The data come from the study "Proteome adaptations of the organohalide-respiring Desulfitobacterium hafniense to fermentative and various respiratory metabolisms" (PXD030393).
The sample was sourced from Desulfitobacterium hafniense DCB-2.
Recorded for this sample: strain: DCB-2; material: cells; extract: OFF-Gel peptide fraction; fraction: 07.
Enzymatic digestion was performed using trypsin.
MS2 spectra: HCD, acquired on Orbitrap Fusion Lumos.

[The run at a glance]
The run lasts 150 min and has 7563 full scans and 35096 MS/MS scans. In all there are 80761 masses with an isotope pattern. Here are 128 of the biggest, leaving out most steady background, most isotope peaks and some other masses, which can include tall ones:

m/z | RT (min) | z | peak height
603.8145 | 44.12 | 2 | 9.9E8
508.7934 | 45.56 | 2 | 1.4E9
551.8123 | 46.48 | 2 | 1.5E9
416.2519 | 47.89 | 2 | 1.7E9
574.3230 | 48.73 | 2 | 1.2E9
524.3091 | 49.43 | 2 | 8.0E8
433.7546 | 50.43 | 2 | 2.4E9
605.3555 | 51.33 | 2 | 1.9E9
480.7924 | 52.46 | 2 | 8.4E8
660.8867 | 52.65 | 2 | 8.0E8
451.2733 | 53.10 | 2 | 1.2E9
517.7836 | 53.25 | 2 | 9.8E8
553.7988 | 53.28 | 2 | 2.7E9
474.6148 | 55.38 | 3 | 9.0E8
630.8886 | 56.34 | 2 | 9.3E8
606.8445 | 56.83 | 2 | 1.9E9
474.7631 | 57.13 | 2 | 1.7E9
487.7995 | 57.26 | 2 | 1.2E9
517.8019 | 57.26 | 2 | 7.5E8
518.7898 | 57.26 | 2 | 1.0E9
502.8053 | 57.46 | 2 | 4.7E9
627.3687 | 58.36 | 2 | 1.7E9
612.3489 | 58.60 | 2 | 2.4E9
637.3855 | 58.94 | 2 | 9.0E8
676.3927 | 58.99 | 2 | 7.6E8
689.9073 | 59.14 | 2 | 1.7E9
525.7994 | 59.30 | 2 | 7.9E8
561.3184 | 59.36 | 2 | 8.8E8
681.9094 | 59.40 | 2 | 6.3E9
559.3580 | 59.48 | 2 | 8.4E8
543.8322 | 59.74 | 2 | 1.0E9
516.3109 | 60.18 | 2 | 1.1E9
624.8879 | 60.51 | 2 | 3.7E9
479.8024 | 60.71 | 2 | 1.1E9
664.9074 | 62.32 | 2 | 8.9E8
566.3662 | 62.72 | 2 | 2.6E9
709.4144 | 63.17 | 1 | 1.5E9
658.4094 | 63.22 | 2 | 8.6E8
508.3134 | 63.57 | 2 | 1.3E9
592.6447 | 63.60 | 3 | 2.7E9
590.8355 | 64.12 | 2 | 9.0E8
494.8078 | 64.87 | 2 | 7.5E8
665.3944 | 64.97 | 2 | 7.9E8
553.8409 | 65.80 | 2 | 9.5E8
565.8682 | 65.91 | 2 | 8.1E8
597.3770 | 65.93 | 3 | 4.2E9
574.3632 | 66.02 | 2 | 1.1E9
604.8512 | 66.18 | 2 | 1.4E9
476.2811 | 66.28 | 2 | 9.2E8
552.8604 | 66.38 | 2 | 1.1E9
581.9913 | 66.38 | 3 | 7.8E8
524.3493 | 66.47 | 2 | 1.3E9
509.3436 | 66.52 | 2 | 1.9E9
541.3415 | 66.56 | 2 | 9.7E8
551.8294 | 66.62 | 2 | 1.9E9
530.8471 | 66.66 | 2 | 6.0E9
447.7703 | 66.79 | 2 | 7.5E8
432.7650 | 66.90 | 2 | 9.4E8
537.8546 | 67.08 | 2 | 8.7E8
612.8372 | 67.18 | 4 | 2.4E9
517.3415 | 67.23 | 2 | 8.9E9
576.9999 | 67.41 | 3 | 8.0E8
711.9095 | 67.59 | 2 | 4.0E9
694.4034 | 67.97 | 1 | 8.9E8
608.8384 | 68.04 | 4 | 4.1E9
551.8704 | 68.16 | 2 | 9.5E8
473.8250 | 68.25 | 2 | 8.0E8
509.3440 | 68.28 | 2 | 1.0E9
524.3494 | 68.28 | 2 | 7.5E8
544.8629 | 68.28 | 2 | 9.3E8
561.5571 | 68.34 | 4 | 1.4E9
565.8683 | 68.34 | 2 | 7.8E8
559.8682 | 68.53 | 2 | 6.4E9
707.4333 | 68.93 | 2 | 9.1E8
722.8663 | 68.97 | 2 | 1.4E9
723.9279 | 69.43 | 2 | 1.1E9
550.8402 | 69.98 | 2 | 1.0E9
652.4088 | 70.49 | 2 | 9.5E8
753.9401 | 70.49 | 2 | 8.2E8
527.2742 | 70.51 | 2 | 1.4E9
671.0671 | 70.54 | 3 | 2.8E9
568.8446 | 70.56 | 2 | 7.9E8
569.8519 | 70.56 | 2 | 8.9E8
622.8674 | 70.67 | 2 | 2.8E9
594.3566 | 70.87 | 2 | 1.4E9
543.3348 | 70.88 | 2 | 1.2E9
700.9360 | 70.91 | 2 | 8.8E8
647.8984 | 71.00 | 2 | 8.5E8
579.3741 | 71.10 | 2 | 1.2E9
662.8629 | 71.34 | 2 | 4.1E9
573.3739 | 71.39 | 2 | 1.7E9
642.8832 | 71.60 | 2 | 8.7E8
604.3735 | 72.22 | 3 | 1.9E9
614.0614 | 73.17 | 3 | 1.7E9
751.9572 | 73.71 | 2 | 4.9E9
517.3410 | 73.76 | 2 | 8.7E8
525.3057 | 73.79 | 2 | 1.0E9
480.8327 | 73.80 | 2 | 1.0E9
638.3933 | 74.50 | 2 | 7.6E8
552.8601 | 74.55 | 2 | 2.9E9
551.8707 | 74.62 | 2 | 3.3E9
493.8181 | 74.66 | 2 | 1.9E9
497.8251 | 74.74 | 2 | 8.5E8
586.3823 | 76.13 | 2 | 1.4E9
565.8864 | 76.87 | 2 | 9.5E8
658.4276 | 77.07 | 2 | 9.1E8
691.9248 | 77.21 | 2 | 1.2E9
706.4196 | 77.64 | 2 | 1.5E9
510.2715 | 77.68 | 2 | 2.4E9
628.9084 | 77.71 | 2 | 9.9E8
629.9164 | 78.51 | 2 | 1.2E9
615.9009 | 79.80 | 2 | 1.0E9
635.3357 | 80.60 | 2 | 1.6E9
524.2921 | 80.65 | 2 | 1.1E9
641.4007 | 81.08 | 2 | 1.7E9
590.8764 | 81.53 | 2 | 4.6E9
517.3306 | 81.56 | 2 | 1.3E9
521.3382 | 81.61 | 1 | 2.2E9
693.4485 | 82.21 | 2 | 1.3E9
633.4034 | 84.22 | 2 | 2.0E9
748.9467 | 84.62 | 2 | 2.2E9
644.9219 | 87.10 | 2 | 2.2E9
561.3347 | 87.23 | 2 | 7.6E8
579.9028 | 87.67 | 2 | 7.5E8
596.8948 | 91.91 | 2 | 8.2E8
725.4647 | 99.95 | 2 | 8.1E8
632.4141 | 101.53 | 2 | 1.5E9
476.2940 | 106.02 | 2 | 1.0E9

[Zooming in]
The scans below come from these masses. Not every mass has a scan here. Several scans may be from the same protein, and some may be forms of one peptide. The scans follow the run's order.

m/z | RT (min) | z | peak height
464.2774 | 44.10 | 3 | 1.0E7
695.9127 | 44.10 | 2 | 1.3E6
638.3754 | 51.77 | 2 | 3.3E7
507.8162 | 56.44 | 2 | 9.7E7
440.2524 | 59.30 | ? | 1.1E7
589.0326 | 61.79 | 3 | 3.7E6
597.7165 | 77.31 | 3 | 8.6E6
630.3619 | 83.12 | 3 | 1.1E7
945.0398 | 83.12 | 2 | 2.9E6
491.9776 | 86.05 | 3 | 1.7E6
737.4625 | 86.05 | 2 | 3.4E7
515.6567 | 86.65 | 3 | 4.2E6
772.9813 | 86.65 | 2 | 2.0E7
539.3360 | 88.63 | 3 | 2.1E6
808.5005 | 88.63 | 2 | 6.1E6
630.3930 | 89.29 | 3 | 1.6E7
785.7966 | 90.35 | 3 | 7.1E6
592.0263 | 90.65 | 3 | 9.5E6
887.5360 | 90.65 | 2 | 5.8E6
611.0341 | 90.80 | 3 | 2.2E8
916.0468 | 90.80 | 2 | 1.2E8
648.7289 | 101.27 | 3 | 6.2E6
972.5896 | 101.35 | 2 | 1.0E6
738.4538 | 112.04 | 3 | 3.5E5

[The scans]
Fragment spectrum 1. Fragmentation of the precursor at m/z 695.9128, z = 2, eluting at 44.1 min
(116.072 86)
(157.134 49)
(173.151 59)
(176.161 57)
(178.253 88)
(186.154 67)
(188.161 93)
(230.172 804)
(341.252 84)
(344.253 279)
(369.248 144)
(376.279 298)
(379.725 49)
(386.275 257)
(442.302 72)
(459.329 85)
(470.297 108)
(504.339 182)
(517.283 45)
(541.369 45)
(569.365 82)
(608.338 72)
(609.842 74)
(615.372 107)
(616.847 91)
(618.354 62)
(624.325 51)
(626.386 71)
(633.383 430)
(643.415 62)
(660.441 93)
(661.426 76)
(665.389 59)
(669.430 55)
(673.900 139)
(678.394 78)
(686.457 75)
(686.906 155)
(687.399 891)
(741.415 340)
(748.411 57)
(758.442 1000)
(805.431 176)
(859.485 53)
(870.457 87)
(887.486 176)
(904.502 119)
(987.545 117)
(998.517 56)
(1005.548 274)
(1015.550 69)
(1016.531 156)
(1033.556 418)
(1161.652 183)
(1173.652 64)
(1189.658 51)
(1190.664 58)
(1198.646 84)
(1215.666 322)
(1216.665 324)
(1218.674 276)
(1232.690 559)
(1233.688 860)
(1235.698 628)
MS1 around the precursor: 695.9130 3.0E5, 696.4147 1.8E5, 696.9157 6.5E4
Explained peaks:
m/z 758.442: b5
m/z 687.399: parent-NH3^2+
m/z 230.172: intact tag
m/z 633.383: y3
m/z 741.415: b5-NH3
m/z 376.279: y1
m/z 1005.548: y7
m/z 386.275: b1
m/z 504.339: y2
m/z 887.486: b6
m/z 805.431: y5
m/z 686.906: parent-H2O^2+
m/z 904.502: y6
m/z 987.545: y7-H2O
m/z 470.297: b2-NH3
m/z 615.372: y3-H2O
m/z 870.457: b6-NH3
m/z 459.329: a2
m/z 569.365: b3-NH3
m/z 626.386: b4-NH3
m/z 1015.550: b7
m/z 643.415: b4
m/z 748.411: y4
m/z 998.517: b7-NH3
m/z 859.485: a6
m/z 379.725: b5^2+
Top candidate: [TMT6plex]-RTVGDEQK[TMT6plex]
ID confidence: 0.99

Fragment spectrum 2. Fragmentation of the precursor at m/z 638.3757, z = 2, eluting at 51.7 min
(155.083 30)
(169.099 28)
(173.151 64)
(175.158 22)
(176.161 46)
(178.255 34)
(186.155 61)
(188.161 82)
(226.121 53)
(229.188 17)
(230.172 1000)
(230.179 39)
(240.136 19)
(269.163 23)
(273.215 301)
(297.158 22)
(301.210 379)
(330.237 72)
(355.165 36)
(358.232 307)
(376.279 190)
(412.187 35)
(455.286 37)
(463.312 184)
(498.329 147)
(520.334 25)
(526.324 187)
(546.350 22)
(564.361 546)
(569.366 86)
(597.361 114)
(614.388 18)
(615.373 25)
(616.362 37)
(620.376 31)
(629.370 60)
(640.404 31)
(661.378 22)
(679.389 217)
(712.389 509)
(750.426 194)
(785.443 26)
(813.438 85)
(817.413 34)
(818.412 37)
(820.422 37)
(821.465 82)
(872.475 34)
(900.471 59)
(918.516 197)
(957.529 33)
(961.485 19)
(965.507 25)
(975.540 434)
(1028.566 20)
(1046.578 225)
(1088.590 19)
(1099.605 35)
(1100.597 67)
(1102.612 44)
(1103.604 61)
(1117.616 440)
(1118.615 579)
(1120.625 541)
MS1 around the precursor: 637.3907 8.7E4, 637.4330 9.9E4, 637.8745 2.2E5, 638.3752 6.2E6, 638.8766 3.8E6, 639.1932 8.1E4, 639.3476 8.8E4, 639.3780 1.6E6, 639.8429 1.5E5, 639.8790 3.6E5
Explained peaks:
m/z 230.172: intact tag
m/z 564.361: y3
m/z 712.389: b6
m/z 975.540: y8
m/z 301.210: b1
m/z 358.232: b2
m/z 273.215: a1
m/z 679.389: y4
m/z 918.516: y7
m/z 750.426: y5
m/z 376.279: y1
m/z 526.324: b4
m/z 463.312: y2
m/z 498.329: a4
m/z 597.361: b5
m/z 569.366: a5
m/z 813.438: b7
m/z 821.465: y6
m/z 330.237: a2
m/z 629.370: parent-H2O^2+
m/z 900.471: b8
m/z 226.121: int GPA
m/z 455.286: b3
m/z 355.165: int PAAD
m/z 872.475: a8
m/z 957.529: y8-H2O
m/z 155.083: int GP
m/z 169.099: int PA
m/z 785.443: a7
m/z 661.378: y4-H2O
m/z 297.158: int GPAA
m/z 546.350: y3-H2O
m/z 240.136: int PAA
Top candidate: [TMT6plex]-AGPAADTSK[TMT6plex]
ID confidence: 0.99

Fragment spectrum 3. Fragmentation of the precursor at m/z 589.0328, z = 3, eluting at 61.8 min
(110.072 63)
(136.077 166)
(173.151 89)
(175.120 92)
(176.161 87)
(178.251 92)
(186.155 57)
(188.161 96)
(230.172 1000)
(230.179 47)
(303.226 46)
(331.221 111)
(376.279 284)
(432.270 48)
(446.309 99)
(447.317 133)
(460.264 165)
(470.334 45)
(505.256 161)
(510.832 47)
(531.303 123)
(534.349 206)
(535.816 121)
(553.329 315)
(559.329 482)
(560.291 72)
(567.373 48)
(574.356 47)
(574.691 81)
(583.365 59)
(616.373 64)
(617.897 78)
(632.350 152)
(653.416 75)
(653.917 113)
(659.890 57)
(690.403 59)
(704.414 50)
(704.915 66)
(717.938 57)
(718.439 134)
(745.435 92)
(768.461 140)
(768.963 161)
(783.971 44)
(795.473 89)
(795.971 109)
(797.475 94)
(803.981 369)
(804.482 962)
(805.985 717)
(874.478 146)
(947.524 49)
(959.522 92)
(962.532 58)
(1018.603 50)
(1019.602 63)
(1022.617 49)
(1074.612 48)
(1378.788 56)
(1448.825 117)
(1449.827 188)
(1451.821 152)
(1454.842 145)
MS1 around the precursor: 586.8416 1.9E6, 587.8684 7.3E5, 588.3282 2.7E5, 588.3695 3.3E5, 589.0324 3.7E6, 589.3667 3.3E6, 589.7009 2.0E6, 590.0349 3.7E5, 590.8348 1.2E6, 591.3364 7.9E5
Explained peaks:
m/z 230.172: intact tag
m/z 376.279: y1
m/z 534.349: y3
m/z 460.264: b2
m/z 632.350: b4
m/z 874.478: b6
m/z 447.317: y2
m/z 531.303: b3
m/z 653.917: y8^2+ 13C
m/z 331.221: b1
m/z 446.309: y4^2+
m/z 745.435: b5
m/z 617.897: y7^2+
m/z 653.416: y8^2+
m/z 616.373: b7^2+
m/z 659.890: b8^2+
m/z 717.938: y9^2+
m/z 432.270: a2
m/z 567.373: y6^2+
m/z 510.832: y5^2+
m/z 303.226: a1
Top candidate: [TMT6plex]-TEATLQ[Deamidated]K[TMT6plex]SAK[TMT6plex]
ID confidence: 0.99

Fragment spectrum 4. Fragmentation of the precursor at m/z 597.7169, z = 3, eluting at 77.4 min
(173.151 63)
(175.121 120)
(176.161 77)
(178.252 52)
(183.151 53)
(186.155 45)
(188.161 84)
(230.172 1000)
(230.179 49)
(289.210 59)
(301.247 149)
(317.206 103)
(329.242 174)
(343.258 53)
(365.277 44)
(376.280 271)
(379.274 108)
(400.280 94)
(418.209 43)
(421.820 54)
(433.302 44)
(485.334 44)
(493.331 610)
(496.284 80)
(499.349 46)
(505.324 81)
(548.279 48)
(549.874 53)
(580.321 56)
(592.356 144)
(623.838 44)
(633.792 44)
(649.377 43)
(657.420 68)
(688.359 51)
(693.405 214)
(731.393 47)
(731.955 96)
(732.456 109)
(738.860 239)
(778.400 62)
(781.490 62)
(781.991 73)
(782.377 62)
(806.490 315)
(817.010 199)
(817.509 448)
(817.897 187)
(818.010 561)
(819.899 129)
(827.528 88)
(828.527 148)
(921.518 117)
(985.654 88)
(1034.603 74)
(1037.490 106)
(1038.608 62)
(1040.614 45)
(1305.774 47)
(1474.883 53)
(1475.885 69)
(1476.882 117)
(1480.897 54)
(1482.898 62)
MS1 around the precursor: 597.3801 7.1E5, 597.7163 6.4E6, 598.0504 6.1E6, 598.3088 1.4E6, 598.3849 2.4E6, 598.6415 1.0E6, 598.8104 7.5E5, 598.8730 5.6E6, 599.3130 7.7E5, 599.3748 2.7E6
Explained peaks:
m/z 230.172: intact tag
m/z 493.331: b5^2+
m/z 806.490: y5
m/z 376.280: y1
m/z 693.405: y4
m/z 329.242: b1
m/z 301.247: a1
m/z 592.356: y3
m/z 921.518: y6
m/z 732.456: y9^2+ 13C
m/z 379.274: b3^2+
m/z 731.955: y9^2+
m/z 400.280: b2
m/z 985.654: b5
m/z 505.324: y2
m/z 1034.603: y7
m/z 657.420: int AK[TMT6plex]ID
m/z 549.874: b6^2+
Top candidate: [TMT6plex]-VAK[TMT6plex]IDITSEK[TMT6plex]
ID confidence: 0.99

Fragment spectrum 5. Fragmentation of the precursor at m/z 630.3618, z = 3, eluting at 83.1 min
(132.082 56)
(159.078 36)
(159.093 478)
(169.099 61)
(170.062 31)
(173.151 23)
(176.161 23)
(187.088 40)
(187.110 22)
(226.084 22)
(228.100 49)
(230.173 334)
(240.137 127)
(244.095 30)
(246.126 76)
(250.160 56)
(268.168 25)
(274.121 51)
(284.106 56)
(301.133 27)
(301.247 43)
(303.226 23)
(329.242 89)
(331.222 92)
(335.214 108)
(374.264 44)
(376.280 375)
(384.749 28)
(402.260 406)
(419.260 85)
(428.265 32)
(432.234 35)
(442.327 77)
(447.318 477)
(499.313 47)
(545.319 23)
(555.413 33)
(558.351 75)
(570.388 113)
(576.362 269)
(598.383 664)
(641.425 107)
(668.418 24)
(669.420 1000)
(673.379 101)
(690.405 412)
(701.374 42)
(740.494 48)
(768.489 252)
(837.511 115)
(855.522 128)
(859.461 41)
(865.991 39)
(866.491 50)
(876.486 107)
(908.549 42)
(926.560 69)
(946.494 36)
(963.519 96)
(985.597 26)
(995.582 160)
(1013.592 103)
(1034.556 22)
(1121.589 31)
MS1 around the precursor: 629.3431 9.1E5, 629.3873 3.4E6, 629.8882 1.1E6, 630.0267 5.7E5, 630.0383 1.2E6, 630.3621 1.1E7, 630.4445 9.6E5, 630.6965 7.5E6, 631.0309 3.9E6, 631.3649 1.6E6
Explained peaks:
m/z 669.420: b5
m/z 598.383: b4
m/z 159.093: imm. W
m/z 447.318: y2
m/z 690.405: y4
m/z 402.260: b2
m/z 376.280: y1
m/z 230.173: intact tag
m/z 576.362: y3
m/z 768.489: b6
m/z 995.582: b9-H2O
m/z 855.522: b7
m/z 837.511: b7-H2O
m/z 570.388: a4
m/z 876.486: y5
m/z 641.425: a5
m/z 1013.592: b9
m/z 673.379: y4-NH3
m/z 963.519: y6
m/z 331.222: b1
m/z 246.126: int SW-CO
m/z 558.351: y3-H2O
m/z 926.560: b8
m/z 169.099: int AP
m/z 274.121: int SW
m/z 740.494: a6
m/z 499.313: b3
m/z 374.264: a2
m/z 908.549: b8-H2O
m/z 859.461: y5-NH3
m/z 159.078: int SA
m/z 946.494: y6-NH3
m/z 1121.589: y8
m/z 244.095: int NE
m/z 301.133: int WN
m/z 985.597: a9
m/z 268.168: int APV
m/z 303.226: a1
m/z 226.084: int NE-H2O
m/z 187.110: int VS
m/z 1034.556: y7
Top candidate: [TMT6plex]-TAPVAVSASWNEAK[TMT6plex]
ID confidence: 0.99

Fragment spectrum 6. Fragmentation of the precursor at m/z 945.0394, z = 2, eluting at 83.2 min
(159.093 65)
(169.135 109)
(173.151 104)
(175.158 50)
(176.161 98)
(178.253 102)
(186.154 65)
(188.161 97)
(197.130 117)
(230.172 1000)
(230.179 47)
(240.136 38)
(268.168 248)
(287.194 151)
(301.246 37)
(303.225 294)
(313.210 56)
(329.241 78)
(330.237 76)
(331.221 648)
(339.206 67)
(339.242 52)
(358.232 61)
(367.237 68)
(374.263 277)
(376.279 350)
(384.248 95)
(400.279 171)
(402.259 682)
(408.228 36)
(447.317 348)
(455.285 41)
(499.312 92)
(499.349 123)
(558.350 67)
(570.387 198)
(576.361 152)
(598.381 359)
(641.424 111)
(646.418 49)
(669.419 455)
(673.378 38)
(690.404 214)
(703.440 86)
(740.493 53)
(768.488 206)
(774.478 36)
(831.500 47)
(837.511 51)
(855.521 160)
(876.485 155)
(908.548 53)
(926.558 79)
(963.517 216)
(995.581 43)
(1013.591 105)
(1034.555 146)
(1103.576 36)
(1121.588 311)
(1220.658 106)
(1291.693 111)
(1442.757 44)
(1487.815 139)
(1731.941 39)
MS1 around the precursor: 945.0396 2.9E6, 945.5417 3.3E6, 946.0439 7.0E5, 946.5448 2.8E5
Same neutral mass as scan 5, in a different charge state and at about the same time. Recurring here: scan 5's y1, y2, y3, y4, y5, y6, y7 and y8.
Explained peaks:
m/z 230.172: intact tag
m/z 402.259: b2
m/z 331.221: b1
m/z 669.419: b5
m/z 598.381: b4
m/z 376.279: y1
m/z 447.317: y2
m/z 1121.588: y8
m/z 303.225: a1
m/z 374.263: a2
m/z 268.168: int APV
m/z 963.517: y6
m/z 690.404: y4
m/z 768.488: b6
m/z 570.387: a4
m/z 855.521: b7
m/z 876.485: y5
m/z 576.361: y3
m/z 1034.555: y7
m/z 1487.815: y12
m/z 197.130: int PV
m/z 1291.693: y10
m/z 641.424: a5
m/z 169.135: int PV-CO
m/z 1220.658: y9
m/z 1013.591: b9
m/z 384.248: b2-H2O
m/z 499.312: b3
m/z 926.558: b8
m/z 367.237: int PVAV
m/z 339.206: int APVA
m/z 558.350: y3-H2O
m/z 159.093: imm. W
m/z 908.548: b8-H2O
m/z 740.493: a6
m/z 837.511: b7-H2O
m/z 1442.757: b12
m/z 995.581: b9-H2O
m/z 673.378: y4-NH3
m/z 1103.576: y8-H2O
Top candidate: [TMT6plex]-TAPVAVSASWNEAK[TMT6plex]
ID confidence: 0.99

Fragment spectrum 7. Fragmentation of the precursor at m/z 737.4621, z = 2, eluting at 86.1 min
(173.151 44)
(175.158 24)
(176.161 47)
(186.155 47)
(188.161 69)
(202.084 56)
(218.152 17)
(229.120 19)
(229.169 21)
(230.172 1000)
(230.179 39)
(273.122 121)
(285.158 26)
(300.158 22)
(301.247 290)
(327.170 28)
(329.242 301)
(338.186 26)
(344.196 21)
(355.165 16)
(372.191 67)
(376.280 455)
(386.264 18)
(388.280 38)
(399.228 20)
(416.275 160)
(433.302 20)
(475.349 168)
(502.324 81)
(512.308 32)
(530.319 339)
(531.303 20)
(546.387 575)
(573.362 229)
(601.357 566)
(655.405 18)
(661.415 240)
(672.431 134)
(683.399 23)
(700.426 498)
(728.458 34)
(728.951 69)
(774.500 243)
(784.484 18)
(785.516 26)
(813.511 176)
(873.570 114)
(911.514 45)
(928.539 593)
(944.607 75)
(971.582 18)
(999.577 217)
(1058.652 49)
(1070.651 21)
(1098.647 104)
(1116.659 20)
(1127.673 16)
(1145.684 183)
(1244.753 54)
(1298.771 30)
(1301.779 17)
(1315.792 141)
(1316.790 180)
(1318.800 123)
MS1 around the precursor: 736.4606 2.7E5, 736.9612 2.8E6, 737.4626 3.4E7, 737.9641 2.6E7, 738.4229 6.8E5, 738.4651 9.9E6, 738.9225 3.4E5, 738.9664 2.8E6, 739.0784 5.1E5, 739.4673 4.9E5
Explained peaks:
m/z 230.172: intact tag
m/z 928.539: b7
m/z 546.387: y3
m/z 601.357: b4
m/z 700.426: b5
m/z 376.280: y1
m/z 530.319: b3
m/z 329.242: b1
m/z 301.247: a1
m/z 774.500: y5
m/z 661.415: y4
m/z 573.362: a4
m/z 999.577: b8
m/z 1145.684: y9
m/z 813.511: b6
m/z 475.349: y2
m/z 416.275: b2
m/z 672.431: a5
m/z 273.122: int SNA
m/z 873.570: y6
m/z 1098.647: b9
m/z 502.324: a3
m/z 944.607: y7
m/z 728.951: parent-NH3^2+
m/z 372.191: int SNAV
m/z 202.084: int SN
m/z 1058.652: y8
m/z 911.514: b7-NH3
m/z 388.280: a2
m/z 728.458: parent-H2O^2+
m/z 512.308: b3-H2O
m/z 785.516: a6
m/z 285.158: int NAV
m/z 683.399: b5-NH3
m/z 300.158: int IDA
m/z 1070.651: a9
m/z 399.228: int AVID
m/z 229.120: int ID
m/z 971.582: a8
m/z 1127.673: y9-H2O
Top candidate: [TMT6plex]-VSNAVIDAVK[TMT6plex]
ID confidence: 0.99

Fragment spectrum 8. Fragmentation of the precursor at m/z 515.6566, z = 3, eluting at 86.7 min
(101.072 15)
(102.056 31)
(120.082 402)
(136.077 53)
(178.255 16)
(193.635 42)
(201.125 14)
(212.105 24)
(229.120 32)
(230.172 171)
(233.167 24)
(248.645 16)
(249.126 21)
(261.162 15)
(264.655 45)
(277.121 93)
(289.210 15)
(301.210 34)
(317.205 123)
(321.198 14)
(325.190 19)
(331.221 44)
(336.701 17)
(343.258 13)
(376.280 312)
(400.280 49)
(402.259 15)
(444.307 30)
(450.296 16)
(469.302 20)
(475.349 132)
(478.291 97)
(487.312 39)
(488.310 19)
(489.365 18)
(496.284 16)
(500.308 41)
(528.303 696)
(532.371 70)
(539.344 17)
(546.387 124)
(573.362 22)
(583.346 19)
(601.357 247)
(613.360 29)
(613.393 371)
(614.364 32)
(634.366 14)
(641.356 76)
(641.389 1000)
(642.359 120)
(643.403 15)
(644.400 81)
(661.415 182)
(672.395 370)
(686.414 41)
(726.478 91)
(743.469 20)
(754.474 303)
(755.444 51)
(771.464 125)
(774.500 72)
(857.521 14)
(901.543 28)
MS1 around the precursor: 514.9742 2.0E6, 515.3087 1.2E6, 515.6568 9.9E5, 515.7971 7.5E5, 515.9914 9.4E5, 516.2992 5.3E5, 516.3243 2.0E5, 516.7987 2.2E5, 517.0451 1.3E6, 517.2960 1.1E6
Against scan 7, the neutral mass is about 71.04 Da heavier. The peaks in common include that scan's y1, y2, y3, y4 and y5. Moved by the same mass: that scan's b1 to 400.280 (b2 here), b2 to 487.312 (b3 here), b3 to 601.357 (b4 here), b4 to 672.395 (b5 here), b5 to 771.464 (b6 here).
Explained peaks:
m/z 672.395: b5
m/z 376.280: y1
m/z 601.357: b4
m/z 661.415: y4
m/z 230.172: intact tag
m/z 475.349: y2
m/z 771.464: b6
m/z 546.387: y3
m/z 644.400: a5
m/z 774.500: y5
m/z 400.280: b2
m/z 487.312: b3
m/z 301.210: b1
m/z 614.364: y10-NH3^2+
m/z 573.362: a4
m/z 469.302: b3-H2O
m/z 743.469: a6
m/z 583.346: b4-H2O
m/z 643.403: y4-H2O
Top candidate: [TMT6plex]-AVSNAVIDAVK[TMT6plex]
ID confidence: 0.99

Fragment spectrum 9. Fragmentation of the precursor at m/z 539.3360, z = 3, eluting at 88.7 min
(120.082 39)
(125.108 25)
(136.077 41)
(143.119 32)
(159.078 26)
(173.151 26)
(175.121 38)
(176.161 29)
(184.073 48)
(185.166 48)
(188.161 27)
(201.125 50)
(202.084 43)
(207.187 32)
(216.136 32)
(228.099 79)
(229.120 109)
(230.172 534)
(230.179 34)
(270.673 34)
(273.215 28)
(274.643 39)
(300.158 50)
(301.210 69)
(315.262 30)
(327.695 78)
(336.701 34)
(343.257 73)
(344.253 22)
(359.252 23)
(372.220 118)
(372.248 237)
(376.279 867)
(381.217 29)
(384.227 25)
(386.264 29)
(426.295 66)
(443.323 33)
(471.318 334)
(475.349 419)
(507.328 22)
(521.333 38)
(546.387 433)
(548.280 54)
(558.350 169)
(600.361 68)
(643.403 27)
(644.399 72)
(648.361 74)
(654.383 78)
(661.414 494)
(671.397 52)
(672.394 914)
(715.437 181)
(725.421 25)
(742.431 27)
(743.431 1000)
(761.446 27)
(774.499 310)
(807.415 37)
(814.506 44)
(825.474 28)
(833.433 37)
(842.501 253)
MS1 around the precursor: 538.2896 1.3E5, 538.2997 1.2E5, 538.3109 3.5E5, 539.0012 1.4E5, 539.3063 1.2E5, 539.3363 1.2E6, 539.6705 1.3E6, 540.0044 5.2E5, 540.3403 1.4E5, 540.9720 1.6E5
Against scan 8, the neutral mass is about 71.04 Da heavier. Shared peaks include scan 8's b1, y1, y2, y3, y4 and y5. Moved by the same mass: that scan's b2 to 471.318 (b3 here), b3 to 558.350 (b4 here), b4 to 672.394 (b5 here), b5 to 743.431 (b6 here), b6 to 842.501 (b7 here).
Explained peaks:
m/z 743.431: b6
m/z 672.394: b5
m/z 376.279: y1
m/z 230.172: intact tag
m/z 661.414: y4
m/z 546.387: y3
m/z 475.349: y2
m/z 471.318: b3
m/z 774.499: y5
m/z 842.501: b7
m/z 372.248: b2
m/z 715.437: a6
m/z 558.350: b4
m/z 229.120: int ID
m/z 654.383: b5-H2O
m/z 644.399: a5
m/z 301.210: b1
m/z 300.158: int IDA
m/z 201.125: int ID-CO
m/z 184.073: int SN-H2O
m/z 814.506: a7
m/z 202.084: int SN
m/z 443.323: a3
m/z 825.474: b7-NH3
m/z 273.215: a1
m/z 643.403: y4-H2O
m/z 725.421: b6-H2O
m/z 359.252: y1-NH3
m/z 344.253: a2
Top candidate: [TMT6plex]-AAVSNAVIDAVK[TMT6plex]
ID confidence: 0.99

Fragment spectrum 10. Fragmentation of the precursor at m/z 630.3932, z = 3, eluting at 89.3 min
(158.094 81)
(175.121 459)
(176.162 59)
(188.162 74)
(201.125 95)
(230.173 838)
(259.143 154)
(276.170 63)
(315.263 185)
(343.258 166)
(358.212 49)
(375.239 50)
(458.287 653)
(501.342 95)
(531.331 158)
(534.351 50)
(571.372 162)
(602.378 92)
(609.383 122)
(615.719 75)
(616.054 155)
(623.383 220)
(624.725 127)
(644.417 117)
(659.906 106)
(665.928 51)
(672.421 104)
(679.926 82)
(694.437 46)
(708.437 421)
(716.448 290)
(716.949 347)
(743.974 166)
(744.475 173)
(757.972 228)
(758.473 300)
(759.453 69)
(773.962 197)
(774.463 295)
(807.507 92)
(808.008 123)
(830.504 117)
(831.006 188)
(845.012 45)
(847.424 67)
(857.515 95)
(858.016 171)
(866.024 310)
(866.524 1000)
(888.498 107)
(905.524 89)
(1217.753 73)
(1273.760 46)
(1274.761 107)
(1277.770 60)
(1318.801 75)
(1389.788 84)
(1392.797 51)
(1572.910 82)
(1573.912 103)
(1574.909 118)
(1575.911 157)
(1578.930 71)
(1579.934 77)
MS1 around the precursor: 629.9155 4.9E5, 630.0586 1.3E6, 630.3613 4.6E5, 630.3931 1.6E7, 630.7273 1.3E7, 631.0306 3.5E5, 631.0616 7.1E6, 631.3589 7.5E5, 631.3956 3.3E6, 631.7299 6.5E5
Explained peaks:
m/z 230.173: intact tag
m/z 458.287: b2
m/z 175.121: y1
m/z 708.437: b9^2+
m/z 716.949: y11^2+ 13C
m/z 758.473: b10^2+ 13C
m/z 774.463: y12^2+ 13C
m/z 716.448: y11^2+
m/z 757.972: b10^2+
m/z 623.383: b7^2+
m/z 773.962: y12^2+
m/z 315.263: a1
m/z 343.258: b1
m/z 571.372: b3
m/z 531.331: y5
m/z 259.143: y2-NH3
m/z 624.725: parent-NH3^3+
m/z 808.008: b11^2+ 13C
m/z 609.383: y9^2+
m/z 644.417: y6
m/z 888.498: b6
m/z 659.906: y10^2+
m/z 672.421: b4
m/z 201.125: int VT
m/z 501.342: y7^2+
m/z 807.507: b11^2+
m/z 679.926: b8^2+
m/z 158.094: y1-NH3
m/z 1318.801: y10
m/z 1217.753: y9
m/z 759.453: b5
m/z 276.170: y2
m/z 375.239: y3
m/z 358.212: y3-NH3
Top candidate: [TMT6plex]-IDITSEK[TMT6plex]LGVVTR
ID confidence: 0.99

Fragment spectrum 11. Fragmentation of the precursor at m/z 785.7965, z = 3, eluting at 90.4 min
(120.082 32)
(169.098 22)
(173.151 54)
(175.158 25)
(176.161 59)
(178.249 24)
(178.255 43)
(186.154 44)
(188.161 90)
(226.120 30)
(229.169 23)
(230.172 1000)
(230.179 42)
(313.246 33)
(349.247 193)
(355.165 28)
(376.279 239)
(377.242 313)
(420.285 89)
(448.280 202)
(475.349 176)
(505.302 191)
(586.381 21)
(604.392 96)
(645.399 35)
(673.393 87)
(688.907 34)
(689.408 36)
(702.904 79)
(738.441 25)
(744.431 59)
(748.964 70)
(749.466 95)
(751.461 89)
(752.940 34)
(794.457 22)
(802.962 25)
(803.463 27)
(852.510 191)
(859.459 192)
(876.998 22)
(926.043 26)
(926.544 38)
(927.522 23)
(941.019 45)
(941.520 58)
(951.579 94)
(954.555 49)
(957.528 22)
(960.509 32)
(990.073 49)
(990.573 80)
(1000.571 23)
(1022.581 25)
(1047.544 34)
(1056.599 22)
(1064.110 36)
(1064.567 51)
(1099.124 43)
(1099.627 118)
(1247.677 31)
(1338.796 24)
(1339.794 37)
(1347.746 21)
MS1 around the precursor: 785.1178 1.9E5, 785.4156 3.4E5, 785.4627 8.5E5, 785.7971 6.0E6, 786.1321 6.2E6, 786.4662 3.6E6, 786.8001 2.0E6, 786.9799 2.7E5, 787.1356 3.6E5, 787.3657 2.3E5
Explained peaks:
m/z 230.172: intact tag
m/z 377.242: b1
m/z 376.279: y1
m/z 448.280: b2
m/z 349.247: a1
m/z 859.459: b7
m/z 505.302: b3
m/z 852.510: y5
m/z 475.349: y2
m/z 604.392: y3
m/z 749.466: y9^2+ 13C
m/z 951.579: y6
m/z 751.461: y4
m/z 420.285: a2
m/z 673.393: b5
m/z 990.573: y15^2+ 13C
m/z 702.904: b10^2+
m/z 748.964: y9^2+
m/z 744.431: b6
m/z 941.520: b14^2+ 13C
m/z 954.555: y14^2+
m/z 990.073: y15^2+
m/z 941.019: b14^2+
m/z 926.544: y13^2+ 13C
m/z 645.399: a5
m/z 1047.544: b9
m/z 960.509: b8
m/z 120.082: imm. F
m/z 226.120: int AGP
m/z 355.165: int PAAD
m/z 803.463: b12^2+ 13C
m/z 926.043: y13^2+
m/z 802.962: b12^2+
m/z 169.098: int PA
m/z 794.457: b12-NH3^2+
m/z 586.381: y3-H2O
Top candidate: [TMT6plex]-FAGPAADTSK[TMT6plex]VTFEVK[TMT6plex]
ID confidence: 0.99

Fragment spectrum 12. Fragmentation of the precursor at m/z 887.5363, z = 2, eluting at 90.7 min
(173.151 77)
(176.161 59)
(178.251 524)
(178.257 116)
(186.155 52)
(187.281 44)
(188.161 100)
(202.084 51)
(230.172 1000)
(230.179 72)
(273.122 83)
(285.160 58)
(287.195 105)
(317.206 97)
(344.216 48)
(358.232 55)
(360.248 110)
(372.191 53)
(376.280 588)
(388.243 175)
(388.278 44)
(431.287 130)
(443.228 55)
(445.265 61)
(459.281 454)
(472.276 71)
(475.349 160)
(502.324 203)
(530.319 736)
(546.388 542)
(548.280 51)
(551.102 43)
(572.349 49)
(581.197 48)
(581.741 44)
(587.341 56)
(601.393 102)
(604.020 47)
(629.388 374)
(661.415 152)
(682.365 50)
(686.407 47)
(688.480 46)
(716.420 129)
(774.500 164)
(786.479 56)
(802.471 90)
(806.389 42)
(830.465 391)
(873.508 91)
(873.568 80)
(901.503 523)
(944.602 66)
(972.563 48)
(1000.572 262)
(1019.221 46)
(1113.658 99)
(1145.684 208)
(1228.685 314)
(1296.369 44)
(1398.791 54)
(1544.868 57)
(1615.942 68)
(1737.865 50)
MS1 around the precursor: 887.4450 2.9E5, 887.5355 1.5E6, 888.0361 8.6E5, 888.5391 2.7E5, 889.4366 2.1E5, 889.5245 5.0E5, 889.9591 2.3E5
Relative to scan 9, this peptide measures about 158.07 Da heavier. Shared peaks include scan 9's y1, y2, y3, y4 and y5. Moved by the same mass: scan 9's b1 to 459.281 (b3 here), b2 to 530.319 (b4 here), b3 to 629.388 (b5 here), b4 to 716.420 (b6 here), b5 to 830.465 (b7 here).
Explained peaks:
m/z 230.172: intact tag
m/z 530.319: b4
m/z 376.280: y1
m/z 546.388: y3
m/z 901.503: b8
m/z 459.281: b3
m/z 830.465: b7
m/z 629.388: b5
m/z 1228.685: b11
m/z 1000.572: b9
m/z 1145.684: y9
m/z 502.324: a4
m/z 388.243: b2
m/z 774.500: y5
m/z 475.349: y2
m/z 661.415: y4
m/z 431.287: a3
m/z 716.420: b6
m/z 360.248: a2
m/z 287.195: b1
m/z 601.393: a5
m/z 1113.658: b10
m/z 873.508: a8
m/z 802.471: a7
m/z 273.122: int SNA
m/z 873.568: y6
m/z 944.602: y7
m/z 285.160: int NAV
m/z 1398.791: b13
m/z 372.191: int AVSN
m/z 202.084: int SN
Top candidate: [TMT6plex]-GTAAVSNAVIDAVK[TMT6plex]
ID confidence: 0.99

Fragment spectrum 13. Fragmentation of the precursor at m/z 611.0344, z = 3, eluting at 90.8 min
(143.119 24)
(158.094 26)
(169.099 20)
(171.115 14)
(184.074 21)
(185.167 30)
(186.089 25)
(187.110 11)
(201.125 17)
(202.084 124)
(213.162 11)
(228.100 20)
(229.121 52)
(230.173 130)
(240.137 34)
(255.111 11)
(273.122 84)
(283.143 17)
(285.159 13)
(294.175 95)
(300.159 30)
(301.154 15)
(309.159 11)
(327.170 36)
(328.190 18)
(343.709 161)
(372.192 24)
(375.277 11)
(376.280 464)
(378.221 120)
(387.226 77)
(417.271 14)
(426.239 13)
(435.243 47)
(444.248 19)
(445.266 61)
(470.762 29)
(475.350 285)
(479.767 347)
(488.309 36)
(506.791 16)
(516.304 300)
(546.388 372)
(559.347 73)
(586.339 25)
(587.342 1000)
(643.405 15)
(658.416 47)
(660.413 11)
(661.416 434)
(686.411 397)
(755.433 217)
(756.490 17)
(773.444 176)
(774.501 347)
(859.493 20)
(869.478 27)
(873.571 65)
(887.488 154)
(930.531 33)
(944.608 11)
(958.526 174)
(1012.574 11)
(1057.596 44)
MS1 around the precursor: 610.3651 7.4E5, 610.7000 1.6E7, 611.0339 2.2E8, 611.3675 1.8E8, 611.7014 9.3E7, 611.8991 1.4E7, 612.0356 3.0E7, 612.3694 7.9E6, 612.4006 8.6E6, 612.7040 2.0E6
Compared with scan 12, the neutral mass is about 57.02 Da heavier. The peaks in common include that scan's y1, y2, y3, y4, y5, y6 and y7. Shifted by that mass: scan 12's b2 to 445.266 (b3 here), b3 to 516.304 (b4 here), b4 to 587.342 (b5 here), b5 to 686.411 (b6 here), b6 to 773.444 (b7 here).
Explained peaks:
m/z 587.342: b5
m/z 376.280: y1
m/z 661.416: y4
m/z 686.411: b6
m/z 546.388: y3
m/z 774.501: y5
m/z 516.304: b4
m/z 475.350: y2
m/z 755.433: b7-H2O
m/z 773.444: b7
m/z 958.526: b9
m/z 887.488: b8
m/z 230.173: intact tag
m/z 202.084: int SN
m/z 273.122: int SNA
m/z 559.347: a5
m/z 873.571: y6
m/z 445.266: b3
m/z 229.121: int ID
m/z 658.416: a6
m/z 1057.596: b10
m/z 488.309: a4
m/z 930.531: a9
m/z 300.159: int IDA
m/z 185.167: int VI-CO
m/z 869.478: b8-H2O
m/z 158.094: int NA-CO
m/z 186.089: int NA
m/z 372.192: int AVSN
m/z 143.119: int AV-CO
m/z 184.074: int SN-H2O
m/z 169.099: int VS-H2O
m/z 859.493: a8
m/z 328.190: int VID
m/z 201.125: int ID-CO
m/z 283.143: int VSN-H2O
m/z 756.490: y5-H2O
m/z 301.154: int VSN
m/z 643.405: y4-H2O
m/z 417.271: a3
m/z 171.115: int AV
m/z 285.159: int NAV
m/z 213.162: int VI
m/z 255.111: int SNA-H2O
m/z 187.110: int VS
m/z 944.608: y7
Top candidate: [TMT6plex]-GGTAAVSNAVIDAVK[TMT6plex]
ID confidence: 0.99

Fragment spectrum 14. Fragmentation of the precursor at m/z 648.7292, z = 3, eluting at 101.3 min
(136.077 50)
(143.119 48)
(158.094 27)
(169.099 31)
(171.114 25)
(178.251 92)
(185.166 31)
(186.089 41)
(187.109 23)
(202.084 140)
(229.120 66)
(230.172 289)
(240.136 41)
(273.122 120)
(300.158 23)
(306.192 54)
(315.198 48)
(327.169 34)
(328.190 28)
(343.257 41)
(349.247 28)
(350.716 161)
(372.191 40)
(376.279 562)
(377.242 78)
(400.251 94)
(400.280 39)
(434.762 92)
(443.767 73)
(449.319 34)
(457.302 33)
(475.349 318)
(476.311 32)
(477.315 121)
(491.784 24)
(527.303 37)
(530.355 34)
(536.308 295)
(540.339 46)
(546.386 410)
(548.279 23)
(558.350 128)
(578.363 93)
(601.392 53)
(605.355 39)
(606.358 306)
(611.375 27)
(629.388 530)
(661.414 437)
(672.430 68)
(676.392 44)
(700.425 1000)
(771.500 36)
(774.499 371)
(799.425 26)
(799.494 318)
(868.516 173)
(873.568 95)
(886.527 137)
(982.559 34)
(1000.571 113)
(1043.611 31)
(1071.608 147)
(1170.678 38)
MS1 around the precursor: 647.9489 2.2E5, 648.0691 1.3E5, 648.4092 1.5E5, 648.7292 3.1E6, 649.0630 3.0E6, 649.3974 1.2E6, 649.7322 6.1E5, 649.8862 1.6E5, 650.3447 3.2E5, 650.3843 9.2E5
Compared with scan 13, the neutral mass is about 113.08 Da heavier. Shared peaks include scan 13's y1, y2, y3, y4, y5 and y6. Shifted by that mass: that scan's b3 to 558.350 (b4 here), b4 to 629.388 (b5 here), b5 to 700.425 (b6 here), b6 to 799.494 (b7 here), b7 to 886.527 (b8 here).
Explained peaks:
m/z 700.425: b6
m/z 376.279: y1
m/z 629.388: b5
m/z 661.414: y4
m/z 546.386: y3
m/z 774.499: y5
m/z 799.494: b7
m/z 475.349: y2
m/z 230.172: intact tag
m/z 868.516: b8-H2O
m/z 1071.608: b10
m/z 202.084: int SN
m/z 886.527: b8
m/z 558.350: b4
m/z 273.122: int SNA
m/z 1000.571: b9
m/z 873.568: y6
m/z 672.430: a6
m/z 229.120: int ID
m/z 601.392: a5
m/z 143.119: int AV-CO
m/z 540.339: b4-H2O
m/z 186.089: int NA
m/z 343.257: b1
m/z 372.191: int AVSN
m/z 400.280: b2
m/z 1170.678: b11
m/z 771.500: a7
m/z 530.355: a4
m/z 982.559: b9-H2O
m/z 457.302: b3
m/z 169.099: int VS-H2O
m/z 1043.611: a10
m/z 328.190: int VID
m/z 611.375: b5-H2O
m/z 158.094: int NA-CO
m/z 171.114: int AV
m/z 300.158: int IDA
m/z 187.109: int VS
Top candidate: [TMT6plex]-LGGTAAVSNAVIDAVK[TMT6plex]
ID confidence: 0.99

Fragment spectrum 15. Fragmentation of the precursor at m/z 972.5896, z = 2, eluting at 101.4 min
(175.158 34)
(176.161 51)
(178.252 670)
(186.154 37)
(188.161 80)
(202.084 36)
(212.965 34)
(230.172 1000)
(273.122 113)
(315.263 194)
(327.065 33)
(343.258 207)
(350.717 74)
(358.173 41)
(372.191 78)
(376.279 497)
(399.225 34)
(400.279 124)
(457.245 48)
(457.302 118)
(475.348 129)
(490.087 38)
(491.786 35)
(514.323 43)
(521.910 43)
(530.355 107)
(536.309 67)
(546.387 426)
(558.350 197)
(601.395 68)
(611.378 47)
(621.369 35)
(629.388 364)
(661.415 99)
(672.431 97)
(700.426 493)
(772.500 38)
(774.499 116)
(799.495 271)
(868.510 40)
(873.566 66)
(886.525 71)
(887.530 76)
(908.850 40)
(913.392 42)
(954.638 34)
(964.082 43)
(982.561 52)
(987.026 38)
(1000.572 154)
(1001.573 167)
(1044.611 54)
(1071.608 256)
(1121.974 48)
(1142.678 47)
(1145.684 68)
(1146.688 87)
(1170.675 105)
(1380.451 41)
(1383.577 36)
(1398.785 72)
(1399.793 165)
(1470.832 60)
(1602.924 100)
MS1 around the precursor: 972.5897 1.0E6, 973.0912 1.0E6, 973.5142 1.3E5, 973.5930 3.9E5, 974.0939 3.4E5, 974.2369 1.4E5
The same neutral mass as scan 14, in a different charge state and at about the same time. The peaks in common include scan 14's b10, b11, y1, y2, y3, y4, y5 and y6.
Explained peaks:
m/z 230.172: intact tag
m/z 376.279: y1
m/z 700.426: b6
m/z 546.387: y3
m/z 629.388: b5
m/z 799.495: b7
m/z 1071.608: b10
m/z 343.258: b1
m/z 558.350: b4
m/z 315.263: a1
m/z 1001.573: b9 13C
m/z 1000.572: b9
m/z 475.348: y2
m/z 400.279: b2
m/z 457.302: b3
m/z 774.499: y5
m/z 273.122: int SNA
m/z 530.355: a4
m/z 1170.675: b11
m/z 661.415: y4
m/z 672.431: a6
m/z 1146.688: y9 13C
m/z 372.191: int AVSN
m/z 887.530: b8 13C
m/z 1398.785: b13
m/z 886.525: b8
m/z 601.395: a5
m/z 1145.684: y9
m/z 873.566: y6
m/z 982.561: b9-H2O
m/z 1142.678: a11
m/z 611.378: b5-H2O
m/z 964.082: parent-NH3^2+
m/z 868.510: b8-H2O
m/z 202.084: int SN
m/z 399.225: int AVID
Top candidate: [TMT6plex]-LGGTAAVSNAVIDAVK[TMT6plex]
ID confidence: 0.99

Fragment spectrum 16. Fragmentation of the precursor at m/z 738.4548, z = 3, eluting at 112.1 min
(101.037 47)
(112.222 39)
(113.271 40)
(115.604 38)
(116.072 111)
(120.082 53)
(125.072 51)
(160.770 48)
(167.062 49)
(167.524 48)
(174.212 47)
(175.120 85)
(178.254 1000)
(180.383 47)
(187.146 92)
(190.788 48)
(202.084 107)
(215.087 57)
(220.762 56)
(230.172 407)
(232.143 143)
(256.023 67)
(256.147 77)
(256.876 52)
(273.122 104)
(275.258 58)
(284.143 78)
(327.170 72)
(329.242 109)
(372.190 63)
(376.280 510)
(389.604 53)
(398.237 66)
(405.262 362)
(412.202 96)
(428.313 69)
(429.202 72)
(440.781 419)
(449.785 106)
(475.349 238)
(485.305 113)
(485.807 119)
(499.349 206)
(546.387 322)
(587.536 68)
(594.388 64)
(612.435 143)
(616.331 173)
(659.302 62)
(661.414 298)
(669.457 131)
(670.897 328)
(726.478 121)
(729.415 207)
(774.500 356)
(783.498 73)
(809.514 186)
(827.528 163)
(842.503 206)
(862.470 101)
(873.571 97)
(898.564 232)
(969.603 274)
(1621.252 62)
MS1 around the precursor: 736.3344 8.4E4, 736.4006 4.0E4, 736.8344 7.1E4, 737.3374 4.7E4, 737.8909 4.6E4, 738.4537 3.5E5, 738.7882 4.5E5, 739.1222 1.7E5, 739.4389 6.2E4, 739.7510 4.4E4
Against scan 14, this peptide measures about 269.18 Da heavier. Shared peaks include scan 14's y1, y2, y3, y4, y5 and y6. Shifted by that mass: that scan's b1 to 612.435 (b4 here), b2 to 669.457 (b5 here), b3 to 726.478 (b6 here), b4 to 827.528 (b7 here), b5 to 898.564 (b8 here).
Explained peaks:
m/z 376.280: y1
m/z 230.172: intact tag
m/z 774.500: y5
m/z 546.387: y3
m/z 661.414: y4
m/z 969.603: b9
m/z 475.349: y2
m/z 898.564: b8
m/z 499.349: b3
m/z 809.514: b7-H2O
m/z 827.528: b7
m/z 612.435: b4
m/z 669.457: b5
m/z 726.478: b6
m/z 329.242: b1
m/z 273.122: int SNA
m/z 873.571: y6
m/z 428.313: b2
m/z 372.190: int AVSN
Top candidate: [TMT6plex]-VVALGGTAAVSNAVIDAVK[TMT6plex]
ID confidence: 0.99

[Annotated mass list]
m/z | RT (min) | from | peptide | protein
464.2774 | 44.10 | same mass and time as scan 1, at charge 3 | [TMT6plex]-RTVGDEQK[TMT6plex] | Putative cell wall binding repeat 2-containing protein (B8FWI6)
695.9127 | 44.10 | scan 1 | [TMT6plex]-RTVGDEQK[TMT6plex] | Putative cell wall binding repeat 2-containing protein (B8FWI6)
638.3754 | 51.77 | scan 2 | [TMT6plex]-AGPAADTSK[TMT6plex] | Putative cell wall binding repeat 2-containing protein (B8FWI6)
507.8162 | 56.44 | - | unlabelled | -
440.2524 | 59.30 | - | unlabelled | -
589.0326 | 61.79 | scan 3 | [TMT6plex]-TEATLQ[Deamidated]K[TMT6plex]SAK[TMT6plex] | Putative cell wall binding repeat 2-containing protein (B8FWI6)
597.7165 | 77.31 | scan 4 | [TMT6plex]-VAK[TMT6plex]IDITSEK[TMT6plex] | Putative cell wall binding repeat 2-containing protein (B8FWI6)
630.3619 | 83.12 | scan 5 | [TMT6plex]-TAPVAVSASWNEAK[TMT6plex] | Putative cell wall binding repeat 2-containing protein (B8FWI6)
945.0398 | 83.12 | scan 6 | [TMT6plex]-TAPVAVSASWNEAK[TMT6plex] | Putative cell wall binding repeat 2-containing protein (B8FWI6)
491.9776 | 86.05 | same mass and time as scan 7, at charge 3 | [TMT6plex]-VSNAVIDAVK[TMT6plex] | Putative cell wall binding repeat 2-containing protein (B8FWI6)
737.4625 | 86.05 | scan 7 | [TMT6plex]-VSNAVIDAVK[TMT6plex] | Putative cell wall binding repeat 2-containing protein (B8FWI6)
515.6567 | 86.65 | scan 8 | [TMT6plex]-AVSNAVIDAVK[TMT6plex] | Putative cell wall binding repeat 2-containing protein (B8FWI6)
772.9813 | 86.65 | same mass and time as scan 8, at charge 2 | [TMT6plex]-AVSNAVIDAVK[TMT6plex] | Putative cell wall binding repeat 2-containing protein (B8FWI6)
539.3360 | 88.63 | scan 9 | [TMT6plex]-AAVSNAVIDAVK[TMT6plex] | Putative cell wall binding repeat 2-containing protein (B8FWI6)
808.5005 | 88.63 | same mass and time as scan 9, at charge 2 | [TMT6plex]-AAVSNAVIDAVK[TMT6plex] | Putative cell wall binding repeat 2-containing protein (B8FWI6)
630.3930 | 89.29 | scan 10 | [TMT6plex]-IDITSEK[TMT6plex]LGVVTR | Putative cell wall binding repeat 2-containing protein (B8FWI6)
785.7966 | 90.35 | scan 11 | [TMT6plex]-FAGPAADTSK[TMT6plex]VTFEVK[TMT6plex] | Putative cell wall binding repeat 2-containing protein (B8FWI6)
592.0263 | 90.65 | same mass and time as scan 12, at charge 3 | [TMT6plex]-GTAAVSNAVIDAVK[TMT6plex] | Putative cell wall binding repeat 2-containing protein (B8FWI6)
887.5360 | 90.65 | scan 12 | [TMT6plex]-GTAAVSNAVIDAVK[TMT6plex] | Putative cell wall binding repeat 2-containing protein (B8FWI6)
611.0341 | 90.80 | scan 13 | [TMT6plex]-GGTAAVSNAVIDAVK[TMT6plex] | Putative cell wall binding repeat 2-containing protein (B8FWI6)
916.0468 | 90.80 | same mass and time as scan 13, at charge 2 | [TMT6plex]-GGTAAVSNAVIDAVK[TMT6plex] | Putative cell wall binding repeat 2-containing protein (B8FWI6)
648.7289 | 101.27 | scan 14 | [TMT6plex]-LGGTAAVSNAVIDAVK[TMT6plex] | Putative cell wall binding repeat 2-containing protein (B8FWI6)
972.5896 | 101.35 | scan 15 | [TMT6plex]-LGGTAAVSNAVIDAVK[TMT6plex] | Putative cell wall binding repeat 2-containing protein (B8FWI6)
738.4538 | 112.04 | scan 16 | [TMT6plex]-VVALGGTAAVSNAVIDAVK[TMT6plex] | Putative cell wall binding repeat 2-containing protein (B8FWI6)

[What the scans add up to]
- Scans 1, 2, 3, 4, 5, 6, 7, 8, 9, 10, 11, 12, 13, 14, 15 and 16: 14 peptides of Putative cell wall binding repeat 2-containing protein (Dhaf_4483, B8FWI6). These scans cover residues 284-302, 327-342, 345-368 and 397-419 of its 1135 residues.